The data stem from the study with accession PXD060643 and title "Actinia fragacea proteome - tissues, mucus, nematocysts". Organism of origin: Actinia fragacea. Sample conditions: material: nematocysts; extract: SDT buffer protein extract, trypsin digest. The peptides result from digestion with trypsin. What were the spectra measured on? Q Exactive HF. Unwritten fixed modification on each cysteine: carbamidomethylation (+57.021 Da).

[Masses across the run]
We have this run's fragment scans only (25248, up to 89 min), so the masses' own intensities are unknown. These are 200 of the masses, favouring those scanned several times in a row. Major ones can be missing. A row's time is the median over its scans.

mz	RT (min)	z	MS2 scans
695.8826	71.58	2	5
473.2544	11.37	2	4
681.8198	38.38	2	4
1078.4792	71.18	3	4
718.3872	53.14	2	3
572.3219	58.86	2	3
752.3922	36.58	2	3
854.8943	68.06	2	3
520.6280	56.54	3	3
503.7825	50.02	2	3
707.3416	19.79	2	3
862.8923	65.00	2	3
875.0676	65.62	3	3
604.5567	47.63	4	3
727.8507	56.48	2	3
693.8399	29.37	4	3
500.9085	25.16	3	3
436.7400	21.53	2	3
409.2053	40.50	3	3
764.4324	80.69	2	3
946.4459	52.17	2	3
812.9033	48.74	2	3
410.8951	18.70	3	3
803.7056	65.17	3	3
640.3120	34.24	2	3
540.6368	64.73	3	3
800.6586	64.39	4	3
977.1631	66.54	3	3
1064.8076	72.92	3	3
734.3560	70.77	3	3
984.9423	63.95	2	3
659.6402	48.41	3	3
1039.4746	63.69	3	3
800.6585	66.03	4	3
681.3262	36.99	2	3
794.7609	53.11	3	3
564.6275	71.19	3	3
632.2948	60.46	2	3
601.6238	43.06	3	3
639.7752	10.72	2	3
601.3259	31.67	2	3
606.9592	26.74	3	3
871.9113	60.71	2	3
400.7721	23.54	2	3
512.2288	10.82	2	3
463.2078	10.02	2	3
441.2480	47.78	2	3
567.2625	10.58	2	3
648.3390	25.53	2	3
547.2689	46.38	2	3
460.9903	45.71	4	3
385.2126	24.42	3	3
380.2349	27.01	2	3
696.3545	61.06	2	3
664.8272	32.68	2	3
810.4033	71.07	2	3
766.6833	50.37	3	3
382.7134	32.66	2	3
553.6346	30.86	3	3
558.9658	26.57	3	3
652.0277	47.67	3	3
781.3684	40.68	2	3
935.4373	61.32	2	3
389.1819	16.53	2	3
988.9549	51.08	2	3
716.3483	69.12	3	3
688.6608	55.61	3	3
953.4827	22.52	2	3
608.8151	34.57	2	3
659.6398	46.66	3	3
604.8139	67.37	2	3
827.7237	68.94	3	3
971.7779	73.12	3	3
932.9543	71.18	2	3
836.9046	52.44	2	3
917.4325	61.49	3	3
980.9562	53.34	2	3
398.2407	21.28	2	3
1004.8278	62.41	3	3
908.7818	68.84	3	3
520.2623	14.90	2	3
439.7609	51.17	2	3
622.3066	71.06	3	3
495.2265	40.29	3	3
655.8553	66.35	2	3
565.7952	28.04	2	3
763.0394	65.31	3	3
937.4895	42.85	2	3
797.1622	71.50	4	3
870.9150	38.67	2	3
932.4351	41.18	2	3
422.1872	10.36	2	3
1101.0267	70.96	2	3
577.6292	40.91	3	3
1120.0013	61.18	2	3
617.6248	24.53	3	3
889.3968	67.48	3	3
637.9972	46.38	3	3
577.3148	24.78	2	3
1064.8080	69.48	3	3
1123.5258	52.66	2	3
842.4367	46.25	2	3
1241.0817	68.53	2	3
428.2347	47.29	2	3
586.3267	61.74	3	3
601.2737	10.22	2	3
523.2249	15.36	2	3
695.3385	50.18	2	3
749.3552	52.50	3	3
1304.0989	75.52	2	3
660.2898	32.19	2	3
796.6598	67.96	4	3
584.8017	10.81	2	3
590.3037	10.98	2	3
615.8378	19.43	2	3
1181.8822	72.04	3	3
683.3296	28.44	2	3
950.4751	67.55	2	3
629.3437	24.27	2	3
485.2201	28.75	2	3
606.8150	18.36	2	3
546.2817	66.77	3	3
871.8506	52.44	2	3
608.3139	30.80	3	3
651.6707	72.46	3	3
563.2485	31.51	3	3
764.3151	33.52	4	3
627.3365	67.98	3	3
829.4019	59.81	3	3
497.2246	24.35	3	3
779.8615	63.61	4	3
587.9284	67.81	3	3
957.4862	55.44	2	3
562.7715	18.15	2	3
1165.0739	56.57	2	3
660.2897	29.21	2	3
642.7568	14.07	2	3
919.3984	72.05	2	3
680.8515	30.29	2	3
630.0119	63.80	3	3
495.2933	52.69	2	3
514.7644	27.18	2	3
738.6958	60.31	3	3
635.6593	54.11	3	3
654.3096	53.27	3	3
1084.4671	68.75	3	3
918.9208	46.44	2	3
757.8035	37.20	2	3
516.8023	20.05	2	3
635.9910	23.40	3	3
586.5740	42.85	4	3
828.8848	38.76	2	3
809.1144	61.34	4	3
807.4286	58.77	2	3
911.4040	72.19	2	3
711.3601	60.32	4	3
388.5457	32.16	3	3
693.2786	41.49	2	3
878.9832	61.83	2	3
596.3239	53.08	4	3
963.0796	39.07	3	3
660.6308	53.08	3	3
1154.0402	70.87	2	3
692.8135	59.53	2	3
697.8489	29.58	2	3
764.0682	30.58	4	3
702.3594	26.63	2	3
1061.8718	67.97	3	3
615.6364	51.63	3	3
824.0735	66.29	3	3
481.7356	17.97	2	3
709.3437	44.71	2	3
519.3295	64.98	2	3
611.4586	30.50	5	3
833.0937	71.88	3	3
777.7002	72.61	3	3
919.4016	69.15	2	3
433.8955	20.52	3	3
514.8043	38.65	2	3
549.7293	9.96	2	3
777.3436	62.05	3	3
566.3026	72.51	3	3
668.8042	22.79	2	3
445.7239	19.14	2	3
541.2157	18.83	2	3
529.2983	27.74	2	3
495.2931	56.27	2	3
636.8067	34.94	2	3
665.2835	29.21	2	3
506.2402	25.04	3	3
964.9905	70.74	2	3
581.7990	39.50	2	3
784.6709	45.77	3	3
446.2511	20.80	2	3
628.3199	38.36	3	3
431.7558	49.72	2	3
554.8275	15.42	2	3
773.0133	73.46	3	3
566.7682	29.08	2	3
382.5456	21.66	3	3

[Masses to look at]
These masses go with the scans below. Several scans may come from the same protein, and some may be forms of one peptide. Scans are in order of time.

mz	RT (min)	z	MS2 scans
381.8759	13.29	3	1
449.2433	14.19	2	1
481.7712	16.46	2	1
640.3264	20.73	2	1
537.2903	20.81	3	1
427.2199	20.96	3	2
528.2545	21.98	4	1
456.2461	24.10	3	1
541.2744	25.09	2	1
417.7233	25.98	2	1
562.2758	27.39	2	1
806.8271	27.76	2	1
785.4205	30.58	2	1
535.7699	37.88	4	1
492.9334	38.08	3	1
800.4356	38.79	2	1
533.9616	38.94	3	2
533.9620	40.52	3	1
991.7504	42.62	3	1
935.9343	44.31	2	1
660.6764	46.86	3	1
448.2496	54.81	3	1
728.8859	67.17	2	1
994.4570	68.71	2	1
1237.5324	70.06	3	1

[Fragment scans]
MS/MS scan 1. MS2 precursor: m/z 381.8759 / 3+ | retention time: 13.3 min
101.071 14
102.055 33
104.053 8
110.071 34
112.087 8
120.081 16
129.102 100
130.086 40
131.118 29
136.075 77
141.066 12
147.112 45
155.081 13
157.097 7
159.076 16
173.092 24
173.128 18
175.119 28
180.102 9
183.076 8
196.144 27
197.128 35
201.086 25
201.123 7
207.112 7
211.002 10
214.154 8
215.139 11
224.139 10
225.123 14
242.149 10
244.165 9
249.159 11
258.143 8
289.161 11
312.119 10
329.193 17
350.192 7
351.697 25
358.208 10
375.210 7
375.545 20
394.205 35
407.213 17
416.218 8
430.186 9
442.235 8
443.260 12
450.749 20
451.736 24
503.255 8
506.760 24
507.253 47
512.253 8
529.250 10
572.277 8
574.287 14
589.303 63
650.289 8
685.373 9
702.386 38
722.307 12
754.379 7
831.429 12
Annotated peaks: imm(Q) (101.071) | imm(E) (102.055) | imm(R-NH3) (112.087) | y1-H2O (129.102) | y1-NH3 (130.086) | y1 (147.112) | a2 (214.154) | b2-H2O (224.139) | b2-NH3 (225.123) | b2 (242.149) | y6²⁺ (351.697) | y7-H2O²⁺ (407.213) | y7²⁺ (416.218) | y8²⁺ (451.736) | y9-H2O²⁺ (506.760) | y9-NH3²⁺ (507.253) | y5-NH3 (572.277) | y5 (589.303) | y6 (702.386) | y7 (831.429)
Ranking: {"LQAELGNRDK": "secure"}
Source protein: Major antigen-like (LOC116302485, A0A6P8ILG1, Actinia tenebrosa)

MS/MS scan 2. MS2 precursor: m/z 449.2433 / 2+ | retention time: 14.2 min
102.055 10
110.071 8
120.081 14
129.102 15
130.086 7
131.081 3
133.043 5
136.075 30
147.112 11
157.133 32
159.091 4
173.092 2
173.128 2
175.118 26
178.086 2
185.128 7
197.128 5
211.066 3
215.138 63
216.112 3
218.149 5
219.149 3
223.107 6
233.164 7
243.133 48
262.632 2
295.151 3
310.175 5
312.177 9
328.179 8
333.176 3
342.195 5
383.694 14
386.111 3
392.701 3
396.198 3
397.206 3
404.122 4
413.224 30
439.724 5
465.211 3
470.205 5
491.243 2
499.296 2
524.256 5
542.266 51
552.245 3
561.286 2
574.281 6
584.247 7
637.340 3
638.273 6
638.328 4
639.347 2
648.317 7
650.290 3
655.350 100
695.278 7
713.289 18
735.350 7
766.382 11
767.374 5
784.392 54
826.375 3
Annotated peaks: imm(E) (102.055) | imm(H) (110.071) | y1 (175.118) | a2 (215.138) | b2 (243.133) | y4-H2O²⁺ (262.632) | y2-NH3 (295.151) | y2 (312.177) | y5²⁺ (328.179) | y6-H2O²⁺ (383.694) | y6²⁺ (392.701) | y3-NH3 (396.198) | y3 (413.224) | y4-H2O (524.256) | y4 (542.266) | y5-H2O (637.340) | y5-NH3 (638.328) | y5 (655.350) | y6-H2O (766.382) | y6 (784.392)
Ranking: {"IEIETHR": "secure"}
Source protein: Major antigen-like (LOC116302485, A0A6P8ILG1, Actinia tenebrosa)

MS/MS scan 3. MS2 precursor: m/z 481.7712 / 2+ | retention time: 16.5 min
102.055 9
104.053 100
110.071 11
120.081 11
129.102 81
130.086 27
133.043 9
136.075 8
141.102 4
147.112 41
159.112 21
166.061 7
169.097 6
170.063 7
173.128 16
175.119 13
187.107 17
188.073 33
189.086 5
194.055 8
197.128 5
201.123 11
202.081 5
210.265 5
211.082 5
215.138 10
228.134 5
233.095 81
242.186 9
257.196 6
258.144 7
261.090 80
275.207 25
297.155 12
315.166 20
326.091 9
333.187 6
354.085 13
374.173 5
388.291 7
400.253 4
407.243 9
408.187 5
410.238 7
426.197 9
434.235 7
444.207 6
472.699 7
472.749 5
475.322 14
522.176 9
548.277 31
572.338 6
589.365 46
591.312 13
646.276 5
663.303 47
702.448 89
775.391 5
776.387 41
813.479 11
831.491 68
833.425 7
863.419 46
Annotated peaks: imm(E) (102.055) | imm(M) (104.053) | y1-H2O (129.102) | y1-NH3 (130.086) | y1 (147.112) | SL-CO internal (173.128) | SL internal (201.123) | NS internal (202.081) | IN internal (228.134) | a2 (233.095) | LK internal (242.186) | y2-H2O (257.196) | b2 (261.090) | y2 (275.207) | INS-H2O internal (297.155) | INS internal (315.166) | b3 (374.173) | y3 (388.291) | y7-H2O²⁺ (407.243) | EINS internal (444.207) | y4 (475.322) | y5-NH3 (572.338) | y5 (589.365) | y6 (702.448) | y7-H2O (813.479) | y7 (831.491)
Ranking: {"MEINSLKK": "secure"}
Source protein: Major antigen-like (LOC116302485, A0A6P8ILG1, Actinia tenebrosa)

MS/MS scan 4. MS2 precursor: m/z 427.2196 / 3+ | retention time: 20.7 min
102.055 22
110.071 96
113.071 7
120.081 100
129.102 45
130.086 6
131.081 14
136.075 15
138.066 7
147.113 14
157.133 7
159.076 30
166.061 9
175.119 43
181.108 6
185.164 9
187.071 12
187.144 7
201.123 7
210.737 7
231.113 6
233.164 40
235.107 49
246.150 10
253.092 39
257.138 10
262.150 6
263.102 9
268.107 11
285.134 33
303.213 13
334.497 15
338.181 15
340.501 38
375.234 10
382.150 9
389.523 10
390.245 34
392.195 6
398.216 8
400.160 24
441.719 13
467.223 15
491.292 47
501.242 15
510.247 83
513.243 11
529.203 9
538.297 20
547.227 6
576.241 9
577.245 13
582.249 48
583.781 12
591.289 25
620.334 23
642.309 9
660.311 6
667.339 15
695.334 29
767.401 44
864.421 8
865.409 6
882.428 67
Annotated peaks: imm(E) (102.055) | imm(H) (110.071) | imm(F) (120.081) | y1 (175.119) | a2 (233.164) | DF-CO internal (235.107) | y4²⁺ (246.150) | HD internal (253.092) | FH-CO internal (257.138) | DF internal (263.102) | FH internal (285.134) | y2 (303.213) | y8³⁺ (340.501) | y9³⁺ (389.523) | y3 (390.245) | b3 (398.216) | FHD internal (400.160) | y7²⁺ (441.719) | y4 (491.292) | y8-H2O²⁺ (501.242) | y8²⁺ (510.247) | b4 (513.243) | HDFE internal (529.203) | FHDF internal (547.227) | y9²⁺ (583.781) | y5 (620.334) | b5 (660.311) | y6 (767.401) | y7-H2O (864.421) | y7-NH3 (865.409) | y7 (882.428)
Ranking: {"LFHDFETSKR": "secure"}
Source protein: Major antigen-like (LOC116302485, A0A6P8ILG1, Actinia tenebrosa)

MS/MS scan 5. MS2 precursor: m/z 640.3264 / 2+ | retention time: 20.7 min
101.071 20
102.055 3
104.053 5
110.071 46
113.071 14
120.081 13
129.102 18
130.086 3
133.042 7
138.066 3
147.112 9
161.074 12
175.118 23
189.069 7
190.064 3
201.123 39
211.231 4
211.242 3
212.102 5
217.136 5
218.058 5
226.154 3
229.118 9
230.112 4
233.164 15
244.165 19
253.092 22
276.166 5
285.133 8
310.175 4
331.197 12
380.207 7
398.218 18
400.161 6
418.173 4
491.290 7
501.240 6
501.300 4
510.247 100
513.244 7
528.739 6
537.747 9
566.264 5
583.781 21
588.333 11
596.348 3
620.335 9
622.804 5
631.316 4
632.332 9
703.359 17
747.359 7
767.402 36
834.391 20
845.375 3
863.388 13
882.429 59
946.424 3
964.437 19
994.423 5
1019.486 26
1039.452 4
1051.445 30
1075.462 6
Same neutral mass as scan 4, at another charge and at about the same time. The peaks in common include that scan's b4, y1, y4, y5, y6, y7, y8²⁺ and y9²⁺.
Annotated peaks: imm(E) (102.055) | imm(H) (110.071) | imm(F) (120.081) | y1 (175.118) | a2 (233.164) | HD internal (253.092) | FH internal (285.133) | b3-H2O (380.207) | b3 (398.218) | FHD internal (400.161) | y4 (491.290) | y8-H2O²⁺ (501.240) | y8²⁺ (510.247) | b4 (513.244) | y9²⁺ (583.781) | y5 (620.335) | precursor-H2O²⁺ (631.316) | y6 (767.402) | y7 (882.429) | y8 (1019.486)
Ranking: {"LFHDFETSKR": "secure"}
Source protein: Major antigen-like (LOC116302485, A0A6P8ILG1, Actinia tenebrosa)

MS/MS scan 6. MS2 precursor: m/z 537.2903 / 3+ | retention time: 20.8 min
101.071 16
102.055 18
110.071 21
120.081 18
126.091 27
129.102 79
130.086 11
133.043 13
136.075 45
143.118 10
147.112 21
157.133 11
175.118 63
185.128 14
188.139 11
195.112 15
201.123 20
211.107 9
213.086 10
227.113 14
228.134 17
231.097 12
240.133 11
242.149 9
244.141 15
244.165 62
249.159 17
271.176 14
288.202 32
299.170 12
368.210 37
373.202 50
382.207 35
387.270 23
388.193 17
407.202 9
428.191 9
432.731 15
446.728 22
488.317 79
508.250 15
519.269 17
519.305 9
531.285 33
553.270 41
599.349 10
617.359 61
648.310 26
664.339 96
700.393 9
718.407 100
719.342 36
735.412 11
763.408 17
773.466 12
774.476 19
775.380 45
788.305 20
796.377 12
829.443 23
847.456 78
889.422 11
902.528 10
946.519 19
Annotated peaks: imm(E) (102.055) | imm(Y) (136.075) | y1 (175.118) | TV internal (201.123) | ET-H2O internal (213.086) | b2-NH3 (227.113) | ET internal (231.097) | b2 (244.141) | y2-NH3 (271.176) | y2 (288.202) | b6-H2O²⁺ (373.202) | b6²⁺ (382.207) | y3 (387.270) | b3 (407.202) | b7²⁺ (446.728) | y4 (488.317) | precursor-H2O³⁺ (531.285) | y5-H2O (599.349) | y5 (617.359) | b5 (664.339) | y6-H2O (700.393) | y6 (718.407) | a6 (735.412) | b6 (763.408) | y7-H2O (829.443) | y7 (847.456) | y8 (946.519)
Ranking: {"SRYEKVETETVIR": "secure"}
Source protein: Major antigen-like (LOC116302485, A0A6P8ILG1, Actinia tenebrosa)

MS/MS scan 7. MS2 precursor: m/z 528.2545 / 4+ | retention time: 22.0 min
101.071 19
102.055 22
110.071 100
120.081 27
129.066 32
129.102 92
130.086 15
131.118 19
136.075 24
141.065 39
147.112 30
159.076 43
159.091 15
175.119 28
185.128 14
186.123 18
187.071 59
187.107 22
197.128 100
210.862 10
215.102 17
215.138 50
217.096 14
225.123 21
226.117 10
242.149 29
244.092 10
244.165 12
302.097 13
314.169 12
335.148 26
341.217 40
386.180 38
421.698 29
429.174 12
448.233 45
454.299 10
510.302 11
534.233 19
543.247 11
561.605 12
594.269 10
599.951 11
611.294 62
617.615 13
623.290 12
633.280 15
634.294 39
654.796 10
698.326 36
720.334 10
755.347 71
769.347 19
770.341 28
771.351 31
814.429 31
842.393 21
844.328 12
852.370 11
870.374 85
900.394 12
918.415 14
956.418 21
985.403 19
Annotated peaks: imm(Q) (101.071) | a1 (102.055) | imm(H) (110.071) | y1-H2O (129.102) | y1-NH3 (130.086) | y1 (147.112) | imm(W) (159.091) | a2 (215.138) | b2-H2O (225.123) | b3 (314.169) | y8-NH3²⁺ (534.233) | y15³⁺ (623.290) | y5 (633.280) | y10-NH3²⁺ (654.796) | y11²⁺ (720.334) | y6 (770.341) | y7 (956.418)
Ranking: {"EIADKNNQLQWHENNEK": "probable"}
Source protein: Major antigen-like (LOC116302485, A0A6P8ILG1, Actinia tenebrosa)

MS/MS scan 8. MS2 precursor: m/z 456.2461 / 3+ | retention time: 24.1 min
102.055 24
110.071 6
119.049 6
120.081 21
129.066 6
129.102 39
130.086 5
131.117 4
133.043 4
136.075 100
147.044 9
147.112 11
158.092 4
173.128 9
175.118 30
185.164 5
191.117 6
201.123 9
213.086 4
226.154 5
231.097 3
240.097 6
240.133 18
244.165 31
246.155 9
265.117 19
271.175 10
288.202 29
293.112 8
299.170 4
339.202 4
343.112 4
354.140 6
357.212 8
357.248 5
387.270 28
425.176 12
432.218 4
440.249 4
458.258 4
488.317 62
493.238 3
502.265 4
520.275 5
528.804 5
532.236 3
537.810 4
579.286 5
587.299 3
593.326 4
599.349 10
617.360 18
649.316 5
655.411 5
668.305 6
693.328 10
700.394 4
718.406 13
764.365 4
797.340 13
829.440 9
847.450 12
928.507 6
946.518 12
Compared with scan 6, this peptide measures about 243.13 Da lighter. The peaks in common include that scan's y1, y2, y3, y4, y5, y6, y7 and y8. Moved by the same mass: that scan's b6 to 520.275 (b4 here).
Annotated peaks: imm(E) (102.055) | imm(Y) (136.075) | y1-NH3 (158.092) | TV-CO internal (173.128) | y1 (175.118) | TV internal (201.123) | ET-H2O internal (213.086) | ET internal (231.097) | a2 (265.117) | y2-NH3 (271.175) | y2 (288.202) | b2 (293.112) | EKV-H2O internal (339.202) | EKV internal (357.212) | y3 (387.270) | KVET internal (458.258) | y4 (488.317) | b4-H2O (502.265) | b4 (520.275) | y9-H2O²⁺ (528.804) | y9²⁺ (537.810) | y10-H2O²⁺ (593.326) | y5-H2O (599.349) | y5 (617.360) | b5 (649.316) | y6-H2O (700.394) | y6 (718.406) | y7-H2O (829.440) | y7 (847.450) | y8-H2O (928.507) | y8 (946.518)
Ranking: {"YEKVETETVIR": "secure"}
Source protein: Major antigen-like (LOC116302485, A0A6P8ILG1, Actinia tenebrosa)

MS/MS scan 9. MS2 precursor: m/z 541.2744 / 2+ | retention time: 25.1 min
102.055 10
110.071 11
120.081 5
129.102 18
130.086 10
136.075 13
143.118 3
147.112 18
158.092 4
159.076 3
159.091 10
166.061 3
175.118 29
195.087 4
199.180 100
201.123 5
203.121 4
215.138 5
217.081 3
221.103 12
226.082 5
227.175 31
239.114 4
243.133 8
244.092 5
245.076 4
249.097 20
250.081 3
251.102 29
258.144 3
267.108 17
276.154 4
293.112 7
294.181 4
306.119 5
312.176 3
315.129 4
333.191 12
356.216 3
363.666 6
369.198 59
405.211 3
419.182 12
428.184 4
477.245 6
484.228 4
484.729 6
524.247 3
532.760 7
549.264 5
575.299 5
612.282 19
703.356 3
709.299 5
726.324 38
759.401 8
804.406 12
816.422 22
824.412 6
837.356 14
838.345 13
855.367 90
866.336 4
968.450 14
Annotated peaks: imm(E) (102.055) | imm(H) (110.071) | y1-NH3 (158.092) | y1 (175.118) | GH internal (195.087) | a2 (199.180) | IE-CO internal (215.138) | EN-H2O internal (226.082) | b2 (227.175) | IE internal (243.133) | EN internal (244.092) | y2 (312.176) | ENA internal (315.129) | b3 (356.216) | y7²⁺ (363.666) | y3 (369.198) | y8-H2O²⁺ (419.182) | y8²⁺ (428.184) | y4 (484.228) | y9²⁺ (484.729) | precursor-NH3²⁺ (532.760) | y6 (612.282) | y7-NH3 (709.299) | y7 (726.324) | y8-H2O (837.356) | y8-NH3 (838.345) | y8 (855.367) | y9 (968.450)
Ranking: {"IIENAGDGHR": "secure"}
Source protein: Major antigen-like (LOC116302485, A0A6P8ILG1, Actinia tenebrosa)

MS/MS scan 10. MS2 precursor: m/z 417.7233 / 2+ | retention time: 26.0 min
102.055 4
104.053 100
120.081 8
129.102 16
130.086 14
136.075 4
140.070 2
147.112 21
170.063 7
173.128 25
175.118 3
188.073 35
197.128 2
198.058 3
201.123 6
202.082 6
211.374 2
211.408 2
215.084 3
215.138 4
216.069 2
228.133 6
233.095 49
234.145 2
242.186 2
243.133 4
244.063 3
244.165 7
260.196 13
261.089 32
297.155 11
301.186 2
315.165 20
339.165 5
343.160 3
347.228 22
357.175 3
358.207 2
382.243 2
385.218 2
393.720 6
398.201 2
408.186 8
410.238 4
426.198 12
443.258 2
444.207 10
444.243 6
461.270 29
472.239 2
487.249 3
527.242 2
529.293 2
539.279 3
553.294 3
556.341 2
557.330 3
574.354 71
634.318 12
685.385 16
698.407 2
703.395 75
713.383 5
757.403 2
Against scan 3, this peptide measures about 128.10 Da lighter. The peaks in common include that scan's b2 and y1. Moved by the same mass: that scan's y3 to 260.196 (y2 here), y4 to 347.228 (y3 here), y5 to 461.270 (y4 here), y6 to 574.354 (y5 here), y7 to 703.395 (y6 here).
Annotated peaks: imm(E) (102.055) | imm(M) (104.053) | y1-H2O (129.102) | y1-NH3 (130.086) | y1 (147.112) | SL-CO internal (173.128) | SL internal (201.123) | NS internal (202.082) | EI-CO internal (215.138) | IN internal (228.133) | a2 (233.095) | y2-H2O (242.186) | EI internal (243.133) | y2 (260.196) | b2 (261.089) | INS-H2O internal (297.155) | INS internal (315.165) | EIN-H2O internal (339.165) | y3 (347.228) | EIN internal (357.175) | y4-H2O (443.258) | EINS internal (444.207) | y4-NH3 (444.243) | y4 (461.270) | y5-H2O (556.341) | y5-NH3 (557.330) | y5 (574.354) | y6-H2O (685.385) | y6 (703.395)
Ranking: {"MEINSLK": "secure"}
Source protein: Major antigen-like (LOC116302485, A0A6P8ILG1, Actinia tenebrosa)

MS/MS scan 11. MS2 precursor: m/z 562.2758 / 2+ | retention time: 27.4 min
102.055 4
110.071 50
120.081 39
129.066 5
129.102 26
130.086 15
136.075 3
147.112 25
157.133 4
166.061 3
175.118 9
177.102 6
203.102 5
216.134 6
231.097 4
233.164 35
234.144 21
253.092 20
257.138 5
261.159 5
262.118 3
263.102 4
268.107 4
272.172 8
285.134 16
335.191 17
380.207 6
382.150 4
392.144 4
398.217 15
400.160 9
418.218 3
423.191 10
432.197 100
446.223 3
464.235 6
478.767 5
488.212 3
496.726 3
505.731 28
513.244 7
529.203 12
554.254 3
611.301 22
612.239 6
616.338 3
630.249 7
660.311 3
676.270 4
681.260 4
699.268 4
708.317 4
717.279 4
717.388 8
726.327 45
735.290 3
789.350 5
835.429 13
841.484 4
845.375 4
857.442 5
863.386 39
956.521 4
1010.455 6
Compared with scan 4, the neutral mass is about 156.10 Da lighter. The peaks in common include scan 4's b3, b4 and b5. Shifted by that mass: scan 4's y2 to 147.112 (y1 here), y3 to 234.144 (y2 here), y4 to 335.191 (y3 here), y5 to 464.235 (y4 here), y6 to 611.301 (y5 here).
Annotated peaks: imm(E) (102.055) | imm(H) (110.071) | imm(F) (120.081) | y1-H2O (129.102) | y1-NH3 (130.086) | y1 (147.112) | ET-CO internal (203.102) | y2-H2O (216.134) | ET internal (231.097) | a2 (233.164) | y2 (234.144) | HD internal (253.092) | FH-CO internal (257.138) | b2 (261.159) | DF internal (263.102) | FH internal (285.134) | y3 (335.191) | b3-H2O (380.207) | DFE internal (392.144) | b3 (398.217) | FHD internal (400.160) | y7-H2O²⁺ (423.191) | y7²⁺ (432.197) | y4-H2O (446.223) | y4 (464.235) | y8-H2O²⁺ (496.726) | y8²⁺ (505.731) | b4 (513.244) | HDFE internal (529.203) | y5 (611.301) | b5 (660.311) | y6-H2O (708.317) | y6 (726.327) | b6 (789.350) | y7-H2O (845.375) | y7 (863.386) | y8 (1010.455)
Ranking: {"LFHDFETSK": "secure"}
Source protein: Major antigen-like (LOC116302485, A0A6P8ILG1, Actinia tenebrosa)

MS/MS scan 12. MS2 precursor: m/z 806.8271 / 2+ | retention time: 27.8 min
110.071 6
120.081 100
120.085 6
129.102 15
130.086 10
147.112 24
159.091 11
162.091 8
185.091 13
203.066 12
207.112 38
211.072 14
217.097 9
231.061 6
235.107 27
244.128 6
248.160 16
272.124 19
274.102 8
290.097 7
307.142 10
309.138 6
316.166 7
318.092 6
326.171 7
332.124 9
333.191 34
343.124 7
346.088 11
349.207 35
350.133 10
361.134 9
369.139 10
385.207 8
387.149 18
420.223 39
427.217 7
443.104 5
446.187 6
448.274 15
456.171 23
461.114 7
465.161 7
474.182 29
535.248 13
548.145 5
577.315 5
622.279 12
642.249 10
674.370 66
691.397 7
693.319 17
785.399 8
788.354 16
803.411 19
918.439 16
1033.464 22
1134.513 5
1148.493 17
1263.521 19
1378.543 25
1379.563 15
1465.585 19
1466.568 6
Annotated peaks: imm(F) (120.081) | y1-H2O (129.102) | y1-NH3 (130.086) | y1 (147.112) | SD internal (203.066) | a2 (207.112) | b2-H2O (217.097) | DD internal (231.061) | b2 (235.107) | y2 (248.160) | SDD internal (318.092) | PEV internal (326.171) | b3-H2O (332.124) | DDD internal (346.088) | y3 (349.207) | b3 (350.133) | PEVT internal (427.217) | y4 (448.274) | DDDD internal (461.114) | b4 (465.161) | y5 (577.315) | y6 (674.370) | y7-H2O (785.399) | y7 (803.411) | y8 (918.439) | y9 (1033.464) | y10 (1148.493) | y11 (1263.521) | y12 (1378.543) | y13 (1465.585)
Ranking: {"FSDDDDDEPEVTTK": "secure"}
Source protein: Major antigen-like (LOC116302485, A0A6P8ILG1, Actinia tenebrosa)

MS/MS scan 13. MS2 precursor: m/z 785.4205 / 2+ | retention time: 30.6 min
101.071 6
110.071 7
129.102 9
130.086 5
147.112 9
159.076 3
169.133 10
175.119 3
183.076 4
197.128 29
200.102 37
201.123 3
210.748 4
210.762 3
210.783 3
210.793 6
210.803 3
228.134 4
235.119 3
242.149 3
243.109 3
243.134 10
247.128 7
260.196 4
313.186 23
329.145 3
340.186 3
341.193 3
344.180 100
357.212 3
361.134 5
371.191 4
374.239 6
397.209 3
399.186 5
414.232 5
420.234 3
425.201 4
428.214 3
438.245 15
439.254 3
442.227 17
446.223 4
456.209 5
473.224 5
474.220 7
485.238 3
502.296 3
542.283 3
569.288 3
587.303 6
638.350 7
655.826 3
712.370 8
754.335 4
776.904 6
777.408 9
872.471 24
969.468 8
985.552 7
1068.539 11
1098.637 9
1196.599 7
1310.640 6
Annotated peaks: imm(Q) (101.071) | y1-H2O (129.102) | y1-NH3 (130.086) | y1 (147.112) | y2 (260.196) | y3-NH3 (357.212) | y3 (374.239) | b8²⁺ (485.238) | y4 (502.296) | y9-NH3²⁺ (542.283) | b11²⁺ (655.826) | b6 (712.370) | precursor-NH3²⁺ (776.904) | precursor-NH3²⁺ M+1 (777.408) | b8 (969.468) | b9 (1068.539) | b10 (1196.599) | b11 (1310.640)
Ranking: {"RNAQLEQEVQNLK": "secure"}
Source protein: Major antigen-like (LOC116302485, A0A6P8ILG1, Actinia tenebrosa)

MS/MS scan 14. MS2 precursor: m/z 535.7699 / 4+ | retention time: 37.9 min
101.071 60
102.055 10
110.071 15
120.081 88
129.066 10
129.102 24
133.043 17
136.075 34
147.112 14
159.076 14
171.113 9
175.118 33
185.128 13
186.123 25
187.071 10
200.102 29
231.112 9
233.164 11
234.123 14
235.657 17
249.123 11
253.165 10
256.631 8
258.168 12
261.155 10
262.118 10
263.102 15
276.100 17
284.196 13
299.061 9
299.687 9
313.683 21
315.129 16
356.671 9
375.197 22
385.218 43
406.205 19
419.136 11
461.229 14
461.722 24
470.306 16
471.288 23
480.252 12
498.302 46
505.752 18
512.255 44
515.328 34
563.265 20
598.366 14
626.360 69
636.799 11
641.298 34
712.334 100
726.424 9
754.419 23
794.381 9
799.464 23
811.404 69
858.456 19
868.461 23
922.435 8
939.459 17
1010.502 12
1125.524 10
Annotated peaks: imm(Q) (101.071) | imm(E) (102.055) | imm(H) (110.071) | imm(F) (120.081) | DA-CO internal (159.076) | VA internal (171.113) | y1 (175.118) | DA internal (187.071) | AQ internal (200.102) | NF-CO internal (234.123) | b2-NH3 (253.165) | y4²⁺ (256.631) | NF internal (262.118) | FD internal (263.102) | b5²⁺ (313.683) | DAQ internal (315.129) | y6²⁺ (356.671) | y3 (375.197) | b3 (385.218) | y7²⁺ (406.205) | y8-H2O²⁺ (461.229) | y8-NH3²⁺ (461.722) | a4 (470.306) | b4 (498.302) | y9²⁺ (505.752) | y4 (512.255) | y10²⁺ (563.265) | a5 (598.366) | b5 (626.360) | y11²⁺ (636.799) | y5 (641.298) | y6 (712.334) | a6 (726.424) | b6 (754.419) | y7-NH3 (794.381) | y7 (811.404) | b7 (868.461) | y8-NH3 (922.435) | y8 (939.459) | y9 (1010.502) | y10 (1125.524)
Ranking: {"LRDLQQNFDAQVAEHAER": "secure"}
Source protein: Major antigen-like (LOC116302485, A0A6P8ILG1, Actinia tenebrosa)

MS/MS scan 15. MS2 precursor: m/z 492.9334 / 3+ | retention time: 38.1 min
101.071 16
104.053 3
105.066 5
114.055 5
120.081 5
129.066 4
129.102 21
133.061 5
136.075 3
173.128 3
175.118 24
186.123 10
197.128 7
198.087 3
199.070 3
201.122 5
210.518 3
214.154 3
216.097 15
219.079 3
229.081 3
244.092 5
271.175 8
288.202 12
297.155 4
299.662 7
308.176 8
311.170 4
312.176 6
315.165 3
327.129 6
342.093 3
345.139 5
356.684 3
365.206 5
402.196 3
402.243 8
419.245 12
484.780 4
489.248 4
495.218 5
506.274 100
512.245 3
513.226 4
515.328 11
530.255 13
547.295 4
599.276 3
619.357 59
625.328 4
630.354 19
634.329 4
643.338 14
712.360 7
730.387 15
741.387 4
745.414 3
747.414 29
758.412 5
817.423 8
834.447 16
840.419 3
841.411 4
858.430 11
Annotated peaks: imm(Q) (101.071) | imm(M) (104.053) | LS-CO internal (173.128) | y1 (175.118) | b2 (186.123) | SQ-H2O internal (198.087) | LS internal (201.122) | SQ internal (216.097) | SM internal (219.079) | y2-NH3 (271.175) | y2 (288.202) | b3-H2O (297.155) | b3 (315.165) | ESQ-H2O internal (327.129) | ESQ internal (345.139) | b7-H2O²⁺ (356.684) | y6-H2O²⁺ (365.206) | b4 (402.196) | y3 (419.245) | y4-NH3 (489.248) | y4 (506.274) | b5-H2O (512.245) | b5-NH3 (513.226) | b5 (530.255) | y5 (619.357) | b6-H2O (625.328) | b6 (643.338) | b7-H2O (712.360) | y6 (747.414) | y7-NH3 (817.423) | y7 (834.447) | b8-H2O (840.419) | b8 (858.430)
Ranking: {"GKESQLSQISMLR": "secure"}
Source protein: Major antigen-like (LOC116302485, A0A6P8ILG1, Actinia tenebrosa)

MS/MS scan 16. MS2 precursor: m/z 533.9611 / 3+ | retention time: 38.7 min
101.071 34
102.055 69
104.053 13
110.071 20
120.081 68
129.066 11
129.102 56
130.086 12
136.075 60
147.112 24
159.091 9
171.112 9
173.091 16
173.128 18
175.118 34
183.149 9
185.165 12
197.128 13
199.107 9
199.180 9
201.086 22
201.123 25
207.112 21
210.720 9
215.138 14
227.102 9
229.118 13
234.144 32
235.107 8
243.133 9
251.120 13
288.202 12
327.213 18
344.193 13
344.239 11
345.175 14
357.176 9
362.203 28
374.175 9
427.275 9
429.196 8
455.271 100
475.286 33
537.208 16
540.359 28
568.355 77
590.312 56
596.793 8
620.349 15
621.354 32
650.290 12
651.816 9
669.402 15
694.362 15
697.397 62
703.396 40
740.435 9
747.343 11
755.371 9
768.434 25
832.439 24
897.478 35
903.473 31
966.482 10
Annotated peaks: imm(Q) (101.071) | imm(E) (102.055) | b2-NH3²⁺ (120.081) | y1-H2O (129.102) | y1-NH3 (130.086) | y1 (147.112) | VA internal (171.112) | y3-NH3²⁺ (173.091) | EA internal (201.086) | ID-CO internal (201.123) | LE-CO internal (215.138) | ID internal (229.118) | y2 (234.144) | LE internal (243.133) | b3 (327.213) | y3-H2O (344.193) | y3-NH3 (345.175) | DIQ internal (357.176) | y3 (362.203) | a4 (427.275) | AEID internal (429.196) | b4 (455.271) | y4 (475.286) | a5 (540.359) | b5 (568.355) | y5 (590.312) | a6 (669.402) | b6 (697.397) | y6 (703.396) | a7 (740.435) | b7 (768.434) | y7 (832.439) | b8 (897.478) | y8 (903.473)
Ranking: {"RVAQLEAEIDIQSK": "secure"}
Source protein: Major antigen-like (LOC116302485, A0A6P8ILG1, Actinia tenebrosa)

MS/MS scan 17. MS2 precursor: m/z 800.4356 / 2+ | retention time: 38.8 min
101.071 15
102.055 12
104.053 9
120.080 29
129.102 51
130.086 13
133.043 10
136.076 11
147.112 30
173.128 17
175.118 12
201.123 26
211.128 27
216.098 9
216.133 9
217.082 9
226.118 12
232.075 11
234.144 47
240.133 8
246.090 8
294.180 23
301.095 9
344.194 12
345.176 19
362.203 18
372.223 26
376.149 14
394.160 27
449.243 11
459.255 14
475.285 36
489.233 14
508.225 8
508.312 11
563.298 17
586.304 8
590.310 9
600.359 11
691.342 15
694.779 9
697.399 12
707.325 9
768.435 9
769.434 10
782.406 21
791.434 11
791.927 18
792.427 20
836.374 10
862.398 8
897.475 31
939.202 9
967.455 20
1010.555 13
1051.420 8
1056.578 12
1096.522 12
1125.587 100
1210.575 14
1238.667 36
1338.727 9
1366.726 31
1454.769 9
The same neutral mass as scan 16, in a different charge state and at about the same time. The peaks in common include that scan's b6, b7, b8, y1, y2, y3, y4 and y5.
Annotated peaks: imm(Q) (101.071) | imm(E) (102.055) | y1-H2O (129.102) | y1-NH3 (130.086) | y1 (147.112) | QS internal (216.098) | y2-H2O (216.133) | y2 (234.144) | y3-H2O (344.194) | y3-NH3 (345.176) | y3 (362.203) | b8²⁺ (449.243) | y4 (475.285) | b10²⁺ (563.298) | y5 (590.310) | b6 (697.399) | b7 (768.435) | precursor-H2O²⁺ (791.434) | precursor-NH3²⁺ (791.927) | precursor-NH3²⁺ M+1 (792.427) | b8 (897.475) | b9 (1010.555) | b10 (1125.587) | b11 (1238.667) | a12 (1338.727) | b12 (1366.726)
Ranking: {"RVAQLEAEIDIQSK": "secure"}
Source protein: Major antigen-like (LOC116302485, A0A6P8ILG1, Actinia tenebrosa)

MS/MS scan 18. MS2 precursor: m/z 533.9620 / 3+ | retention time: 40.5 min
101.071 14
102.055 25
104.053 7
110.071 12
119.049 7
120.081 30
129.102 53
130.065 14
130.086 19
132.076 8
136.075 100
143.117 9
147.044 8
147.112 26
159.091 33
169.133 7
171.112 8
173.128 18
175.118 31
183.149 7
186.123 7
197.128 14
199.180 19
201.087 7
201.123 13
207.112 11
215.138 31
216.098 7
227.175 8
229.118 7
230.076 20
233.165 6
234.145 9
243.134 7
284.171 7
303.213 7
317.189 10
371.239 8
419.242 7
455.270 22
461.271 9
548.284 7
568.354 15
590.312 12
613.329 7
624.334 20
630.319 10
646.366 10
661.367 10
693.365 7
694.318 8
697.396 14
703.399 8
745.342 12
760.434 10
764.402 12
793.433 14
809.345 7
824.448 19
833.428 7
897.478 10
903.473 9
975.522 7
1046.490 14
Same precursor as scan 16, but 2 min later. Recurring here: scan 16's b5, b6, b8, y1, y2, y5, y6 and y8.
Annotated peaks: imm(Q) (101.071) | imm(E) (102.055) | b2-NH3²⁺ (120.081) | y1-H2O (129.102) | y1-NH3 (130.086) | y1 (147.112) | y2 (234.145) | b4 (455.270) | b5 (568.354) | y5 (590.312) | b6 (697.396) | y6 (703.399) | b8 (897.478) | y8 (903.473)
Ranking: {"RVAQLEAEIDIQSK": "secure"}
Source protein: Major antigen-like (LOC116302485, A0A6P8ILG1, Actinia tenebrosa)

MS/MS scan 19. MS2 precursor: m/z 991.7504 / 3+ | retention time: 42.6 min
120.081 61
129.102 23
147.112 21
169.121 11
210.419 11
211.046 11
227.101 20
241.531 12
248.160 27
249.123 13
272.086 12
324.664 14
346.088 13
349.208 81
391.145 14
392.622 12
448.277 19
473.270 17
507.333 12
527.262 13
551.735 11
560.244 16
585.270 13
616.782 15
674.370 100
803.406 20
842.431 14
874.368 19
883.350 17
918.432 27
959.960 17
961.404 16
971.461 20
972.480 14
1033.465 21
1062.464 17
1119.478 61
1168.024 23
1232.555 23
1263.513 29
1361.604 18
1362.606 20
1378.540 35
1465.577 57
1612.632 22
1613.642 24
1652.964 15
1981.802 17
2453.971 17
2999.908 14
Against scan 12, this peptide measures about 1360.59 Da heavier. Recurring here: scan 12's y4, y6, y7, y8, y9, y11, y12 and y13.
Annotated peaks: imm(F) (120.081) | y1-H2O (129.102) | y1 (147.112) | EP internal (227.101) | y2 (248.160) | b3-H2O (272.086) | DDD internal (346.088) | y3 (349.208) | b4 (391.145) | y4 (448.277) | b11-NH3²⁺ (551.735) | b11²⁺ (560.244) | b12²⁺ (616.782) | y6 (674.370) | y7 (803.406) | b8 (874.368) | y8 (918.432) | b9 (961.404) | y9 (1033.465) | b10 (1062.464) | b11 (1119.478) | b12 (1232.555) | y11 (1263.513) | b13 (1361.604) | b13 M+1 (1362.606) | y12 (1378.540) | y13 (1465.577) | y14 (1612.632) | y14 M+1 (1613.642)
Ranking: {"SSDTPKEESTGLEFSDDDDDEPEVTTK": "secure"}
Source protein: Major antigen-like (LOC116302485, A0A6P8ILG1, Actinia tenebrosa)

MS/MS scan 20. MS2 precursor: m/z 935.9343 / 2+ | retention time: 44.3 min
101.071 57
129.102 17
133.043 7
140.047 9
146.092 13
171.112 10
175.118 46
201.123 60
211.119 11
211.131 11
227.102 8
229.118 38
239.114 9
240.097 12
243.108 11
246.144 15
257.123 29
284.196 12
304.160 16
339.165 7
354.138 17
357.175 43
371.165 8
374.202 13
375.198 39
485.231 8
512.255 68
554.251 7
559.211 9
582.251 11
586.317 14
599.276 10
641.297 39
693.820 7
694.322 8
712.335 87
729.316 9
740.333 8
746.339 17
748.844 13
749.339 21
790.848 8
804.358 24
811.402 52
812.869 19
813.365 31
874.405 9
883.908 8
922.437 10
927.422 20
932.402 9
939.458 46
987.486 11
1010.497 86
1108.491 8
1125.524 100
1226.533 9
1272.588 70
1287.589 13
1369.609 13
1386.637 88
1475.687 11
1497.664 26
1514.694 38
Against scan 14, this peptide measures about 269.20 Da lighter. The peaks in common include that scan's y3, y4, y5, y6, y7, y8, y9 and y10. Shifted by that mass: scan 14's b6 to 485.231 (b4 here), b7 to 599.276 (b5 here).
Annotated peaks: imm(Q) (101.071) | VA internal (171.112) | y1 (175.118) | a2 (201.123) | b2 (229.118) | QN internal (243.108) | QQ internal (257.123) | y2 (304.160) | b3-H2O (339.165) | b3 (357.175) | QQN internal (371.165) | y3 (375.198) | b4 (485.231) | y4 (512.255) | b5-NH3 (582.251) | b5 (599.276) | y5 (641.297) | y12²⁺ (693.820) | y6-H2O (694.322) | y6 (712.335) | b6-NH3 (729.316) | b13-NH3²⁺ (740.333) | b6 (746.339) | b13²⁺ (748.844) | y13-NH3²⁺ (749.339) | y7 (811.402) | y14-H2O²⁺ (812.869) | y14-NH3²⁺ (813.365) | y8-NH3 (922.437) | precursor-NH3²⁺ (927.422) | b8 (932.402) | y8 (939.458) | y9 (1010.497) | y10-NH3 (1108.491) | y10 (1125.524) | y11 (1272.588) | y12-NH3 (1369.609) | y12 (1386.637) | y13-NH3 (1497.664) | y13 (1514.694)
Ranking: {"DLQQNFDAQVAEHAER": "secure"}
Source protein: Major antigen-like (LOC116302485, A0A6P8ILG1, Actinia tenebrosa)

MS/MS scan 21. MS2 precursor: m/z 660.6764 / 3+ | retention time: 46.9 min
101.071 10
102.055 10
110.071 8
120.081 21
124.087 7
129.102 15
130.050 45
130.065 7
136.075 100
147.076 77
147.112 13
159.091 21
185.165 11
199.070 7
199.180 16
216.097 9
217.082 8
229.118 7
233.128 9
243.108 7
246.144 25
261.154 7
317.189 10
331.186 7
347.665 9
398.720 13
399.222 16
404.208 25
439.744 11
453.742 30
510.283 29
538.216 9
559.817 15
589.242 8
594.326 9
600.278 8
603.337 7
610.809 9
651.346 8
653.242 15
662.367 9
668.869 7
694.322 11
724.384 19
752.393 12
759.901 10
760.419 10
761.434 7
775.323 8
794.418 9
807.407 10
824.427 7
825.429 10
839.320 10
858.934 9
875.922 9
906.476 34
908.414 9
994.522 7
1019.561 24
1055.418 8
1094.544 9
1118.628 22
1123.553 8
Annotated peaks: imm(Q) (101.071) | imm(E) (102.055) | imm(H) (110.071) | y1-NH3 (130.050) | y1 (147.076) | SE-H2O internal (199.070) | SE internal (217.082) | y2-NH3 (229.118) | NQ internal (243.108) | y2 (246.144) | b6²⁺ (347.665) | b7²⁺ (404.208) | b8²⁺ (453.742) | b9²⁺ (510.283) | b10²⁺ (559.817) | b11-H2O²⁺ (594.326) | b11²⁺ (603.337) | b12-H2O²⁺ (651.346) | b6 (694.322) | b13²⁺ (724.384) | b14²⁺ (759.901) | b15-H2O²⁺ (794.418) | b7 (807.407) | b16-H2O²⁺ (858.934) | b8 (906.476) | b9 (1019.561) | b10 (1118.628)
Ranking: {"DRLHGDLVIVSNQASEVQ": "secure"}
Source protein: Major antigen-like (LOC116302485, A0A6P8ILG1, Actinia tenebrosa)

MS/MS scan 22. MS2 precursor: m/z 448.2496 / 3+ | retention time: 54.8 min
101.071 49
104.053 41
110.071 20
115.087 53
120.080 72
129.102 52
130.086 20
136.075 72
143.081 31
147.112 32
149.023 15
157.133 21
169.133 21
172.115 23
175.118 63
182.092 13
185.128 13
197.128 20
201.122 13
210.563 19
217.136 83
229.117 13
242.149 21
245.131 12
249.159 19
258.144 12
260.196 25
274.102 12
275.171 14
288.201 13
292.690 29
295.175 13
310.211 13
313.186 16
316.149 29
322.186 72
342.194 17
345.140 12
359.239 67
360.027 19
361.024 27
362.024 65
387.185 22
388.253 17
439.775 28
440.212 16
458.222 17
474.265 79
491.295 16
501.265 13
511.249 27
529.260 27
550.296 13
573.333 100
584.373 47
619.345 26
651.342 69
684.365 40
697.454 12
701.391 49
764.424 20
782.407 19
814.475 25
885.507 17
Annotated peaks: imm(Q) (101.071) | a2 (115.087) | b2 (143.081) | y1 (175.118) | ASD internal (274.102) | y2 (288.201) | ALQ internal (313.186) | SDL internal (316.149) | y6-H2O²⁺ (342.194) | b4 (345.140) | y3 (359.239) | ASDL internal (387.185) | b5-H2O (440.212) | b5 (458.222) | y4 (474.265) | a6 (501.265) | b6-H2O (511.249) | b6 (529.260) | y5 (573.333) | y6-NH3 (684.365) | y6 (701.391) | y7 (814.475) | y8 (885.507)
Ranking: {"AASDLALQVDALR": "secure"}
Source protein: Major antigen-like (LOC116302485, A0A6P8ILG1, Actinia tenebrosa)

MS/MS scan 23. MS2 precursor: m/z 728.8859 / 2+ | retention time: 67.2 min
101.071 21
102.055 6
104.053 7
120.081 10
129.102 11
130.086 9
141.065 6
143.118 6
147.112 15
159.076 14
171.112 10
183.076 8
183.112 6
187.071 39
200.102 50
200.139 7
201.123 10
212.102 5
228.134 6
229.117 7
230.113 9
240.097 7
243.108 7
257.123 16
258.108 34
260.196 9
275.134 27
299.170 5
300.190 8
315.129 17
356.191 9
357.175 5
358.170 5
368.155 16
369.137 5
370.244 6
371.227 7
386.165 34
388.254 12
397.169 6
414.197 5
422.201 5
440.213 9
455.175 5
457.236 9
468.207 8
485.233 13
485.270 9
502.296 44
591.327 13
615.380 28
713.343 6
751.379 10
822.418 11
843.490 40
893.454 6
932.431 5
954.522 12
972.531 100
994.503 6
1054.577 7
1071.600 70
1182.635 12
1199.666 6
Annotated peaks: imm(Q) (101.071) | imm(E) (102.055) | y1-H2O (129.102) | y1-NH3 (130.086) | y1 (147.112) | a2 (159.076) | b2 (187.071) | AQ internal (200.102) | QV-CO internal (200.139) | VE-CO internal (201.123) | QV internal (228.134) | VE internal (229.117) | a3 (230.113) | b3-H2O (240.097) | NQ internal (243.108) | b3 (258.108) | y2 (260.196) | AQV internal (299.170) | DAQ internal (315.129) | LNQ internal (356.191) | QVE internal (357.175) | a4 (358.170) | b4-H2O (368.155) | b4-NH3 (369.137) | y3-H2O (370.244) | y3-NH3 (371.227) | b4 (386.165) | y3 (388.254) | DAQV internal (414.197) | a5 (457.236) | b5-NH3 (468.207) | b5 (485.233) | y4-NH3 (485.270) | y4 (502.296) | y10-H2O²⁺ (591.327) | y5 (615.380) | y7 (843.490) | y8-H2O (954.522) | y8 (972.531) | y9-NH3 (1054.577) | y9 (1071.600) | y10-NH3 (1182.635) | y10 (1199.666)
Ranking: {"ADAQVEDLLNQLK": "secure"}
Source protein: Major antigen-like (LOC116302485, A0A6P8ILG1, Actinia tenebrosa)

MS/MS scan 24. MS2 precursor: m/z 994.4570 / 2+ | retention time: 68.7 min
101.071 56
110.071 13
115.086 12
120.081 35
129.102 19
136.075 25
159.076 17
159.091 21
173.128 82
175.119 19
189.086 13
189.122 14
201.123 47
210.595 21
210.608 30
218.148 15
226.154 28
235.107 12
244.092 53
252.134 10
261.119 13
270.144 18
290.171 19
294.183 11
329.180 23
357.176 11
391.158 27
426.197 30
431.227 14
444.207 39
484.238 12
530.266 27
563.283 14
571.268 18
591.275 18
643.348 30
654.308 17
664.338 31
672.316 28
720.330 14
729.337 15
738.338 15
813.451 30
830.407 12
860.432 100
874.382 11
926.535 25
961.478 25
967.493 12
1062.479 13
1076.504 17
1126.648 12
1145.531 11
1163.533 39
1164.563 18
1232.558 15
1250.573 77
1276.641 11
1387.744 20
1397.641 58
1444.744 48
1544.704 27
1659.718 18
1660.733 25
Annotated peaks: imm(Q) (101.071) | imm(F) (120.081) | TG internal (159.076) | a2 (173.128) | ST internal (189.086) | y2 (189.122) | b2 (201.123) | PK internal (226.154) | FS internal (235.107) | QD internal (244.092) | y3 (290.171) | b3 (329.180) | LQD internal (357.176) | QDF internal (391.158) | b4-H2O (426.197) | b4 (444.207) | PKEE internal (484.238) | a5 (563.283) | PKEES internal (571.268) | b5 (591.275) | PKEEST internal (672.316) | b6-H2O (720.330) | b6 (738.338) | y8 (860.432) | y9 (961.478) | y10 (1076.504) | y11-H2O (1145.531) | y11 (1163.533) | y12-H2O (1232.558) | y12 (1250.573) | y13 (1397.641) | y14 (1544.704) | y15 (1659.718) | y15 M+1 (1660.733)
Ranking: {"SLQDFFSSDTPKEESTGL": "secure"}
Source protein: Major antigen-like (LOC116302485, A0A6P8ILG1, Actinia tenebrosa)

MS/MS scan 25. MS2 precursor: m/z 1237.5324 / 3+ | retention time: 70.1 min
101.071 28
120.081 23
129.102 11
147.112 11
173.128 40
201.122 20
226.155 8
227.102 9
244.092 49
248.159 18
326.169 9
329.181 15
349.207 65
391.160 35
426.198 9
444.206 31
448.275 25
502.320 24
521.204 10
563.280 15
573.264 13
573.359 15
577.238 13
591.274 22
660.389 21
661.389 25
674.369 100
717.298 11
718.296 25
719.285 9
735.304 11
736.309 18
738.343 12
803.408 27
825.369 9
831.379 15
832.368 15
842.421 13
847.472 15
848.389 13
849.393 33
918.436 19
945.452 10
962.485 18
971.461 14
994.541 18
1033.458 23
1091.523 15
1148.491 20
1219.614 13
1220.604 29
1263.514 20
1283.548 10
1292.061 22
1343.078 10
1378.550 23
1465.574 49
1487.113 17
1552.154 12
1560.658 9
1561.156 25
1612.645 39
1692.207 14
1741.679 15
Relative to scan 19, the neutral mass is about 737.35 Da heavier. The peaks in common include scan 19's y6, y7, y8, y9, y11, y12, y13 and y14.
Annotated peaks: imm(Q) (101.071) | imm(F) (120.081) | y1-H2O (129.102) | y1 (147.112) | a2 (173.128) | b2 (201.122) | PK internal (226.155) | EP internal (227.102) | QD internal (244.092) | y2 (248.159) | PEV internal (326.169) | b3 (329.181) | y3 (349.207) | QDF internal (391.160) | b4-H2O (426.198) | b4 (444.206) | y4 (448.275) | a5 (563.280) | b5-H2O (573.264) | b5 (591.274) | y6 (674.369) | b6 (738.343) | y7 (803.408) | b7 (825.369) | y8 (918.436) | y9 (1033.458) | y10 (1148.491) | y11 (1263.514) | y23-NH3²⁺ (1283.548) | y23²⁺ (1292.061) | y12 (1378.550) | y13 (1465.574) | y27²⁺ (1487.113) | y28-NH3²⁺ (1552.154) | y28²⁺ (1560.658) | y28²⁺ M+1 (1561.156) | y14 (1612.645) | y15 (1741.679)
Ranking: {"SLQDFFSSDTPKEESTGLEFSDDDDDEPEVTTK": "secure"}
Source protein: Major antigen-like (LOC116302485, A0A6P8ILG1, Actinia tenebrosa)

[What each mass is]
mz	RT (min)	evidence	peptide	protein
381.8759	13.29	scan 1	LQAELGNRDK	Major antigen-like (A0A6P8ILG1)
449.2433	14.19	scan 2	IEIETHR	Major antigen-like (A0A6P8ILG1)
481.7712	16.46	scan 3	MEINSLKK	Major antigen-like (A0A6P8ILG1)
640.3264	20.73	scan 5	LFHDFETSKR	Major antigen-like (A0A6P8ILG1)
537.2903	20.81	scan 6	SRYEKVETETVIR	Major antigen-like (A0A6P8ILG1)
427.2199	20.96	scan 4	LFHDFETSKR	Major antigen-like (A0A6P8ILG1)
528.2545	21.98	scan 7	EIADKNNQLQWHENNEK	Major antigen-like (A0A6P8ILG1)
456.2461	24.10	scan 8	YEKVETETVIR	Major antigen-like (A0A6P8ILG1)
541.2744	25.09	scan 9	IIENAGDGHR	Major antigen-like (A0A6P8ILG1)
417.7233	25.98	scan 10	MEINSLK	Major antigen-like (A0A6P8ILG1)
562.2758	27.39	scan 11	LFHDFETSK	Major antigen-like (A0A6P8ILG1)
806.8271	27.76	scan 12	FSDDDDDEPEVTTK	Major antigen-like (A0A6P8ILG1)
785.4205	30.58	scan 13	RNAQLEQEVQNLK	Major antigen-like (A0A6P8ILG1)
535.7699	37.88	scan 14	LRDLQQNFDAQVAEHAER	Major antigen-like (A0A6P8ILG1)
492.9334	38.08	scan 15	GKESQLSQISMLR	Major antigen-like (A0A6P8ILG1)
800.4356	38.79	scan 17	RVAQLEAEIDIQSK	Major antigen-like (A0A6P8ILG1)
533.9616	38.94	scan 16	RVAQLEAEIDIQSK	Major antigen-like (A0A6P8ILG1)
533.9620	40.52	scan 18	RVAQLEAEIDIQSK	Major antigen-like (A0A6P8ILG1)
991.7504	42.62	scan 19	SSDTPKEESTGLEFSDDDDDEPEVTTK	Major antigen-like (A0A6P8ILG1)
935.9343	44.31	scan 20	DLQQNFDAQVAEHAER	Major antigen-like (A0A6P8ILG1)
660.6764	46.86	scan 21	DRLHGDLVIVSNQASEVQ	Major antigen-like (A0A6P8ILG1)
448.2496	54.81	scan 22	AASDLALQVDALR	Major antigen-like (A0A6P8ILG1)
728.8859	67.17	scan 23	ADAQVEDLLNQLK	Major antigen-like (A0A6P8ILG1)
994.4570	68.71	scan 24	SLQDFFSSDTPKEESTGL	Major antigen-like (A0A6P8ILG1)
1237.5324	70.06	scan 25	SLQDFFSSDTPKEESTGLEFSDDDDDEPEVTTK	Major antigen-like (A0A6P8ILG1)

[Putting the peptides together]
- Scans 1, 2, 3, 4, 5, 6, 7, 8, 9, 10, 11, 12, 13, 14, 15, 16, 17, 18, 19, 20, 21, 22, 23, 24 and 25: 22 peptides of Major antigen-like (LOC116302485, A0A6P8ILG1, Actinia tenebrosa). These scans cover residues 1568-1577, 1683-1692, 1846-1858, 1860-1876, 1992-1999, 2006-2012, 2016-2033, 2135-2147, 2276-2293, 2379-2391, 2478-2487, 2516-2529, 2680-2692, 2695-2707 and 2791-2823 of its 2835 residues.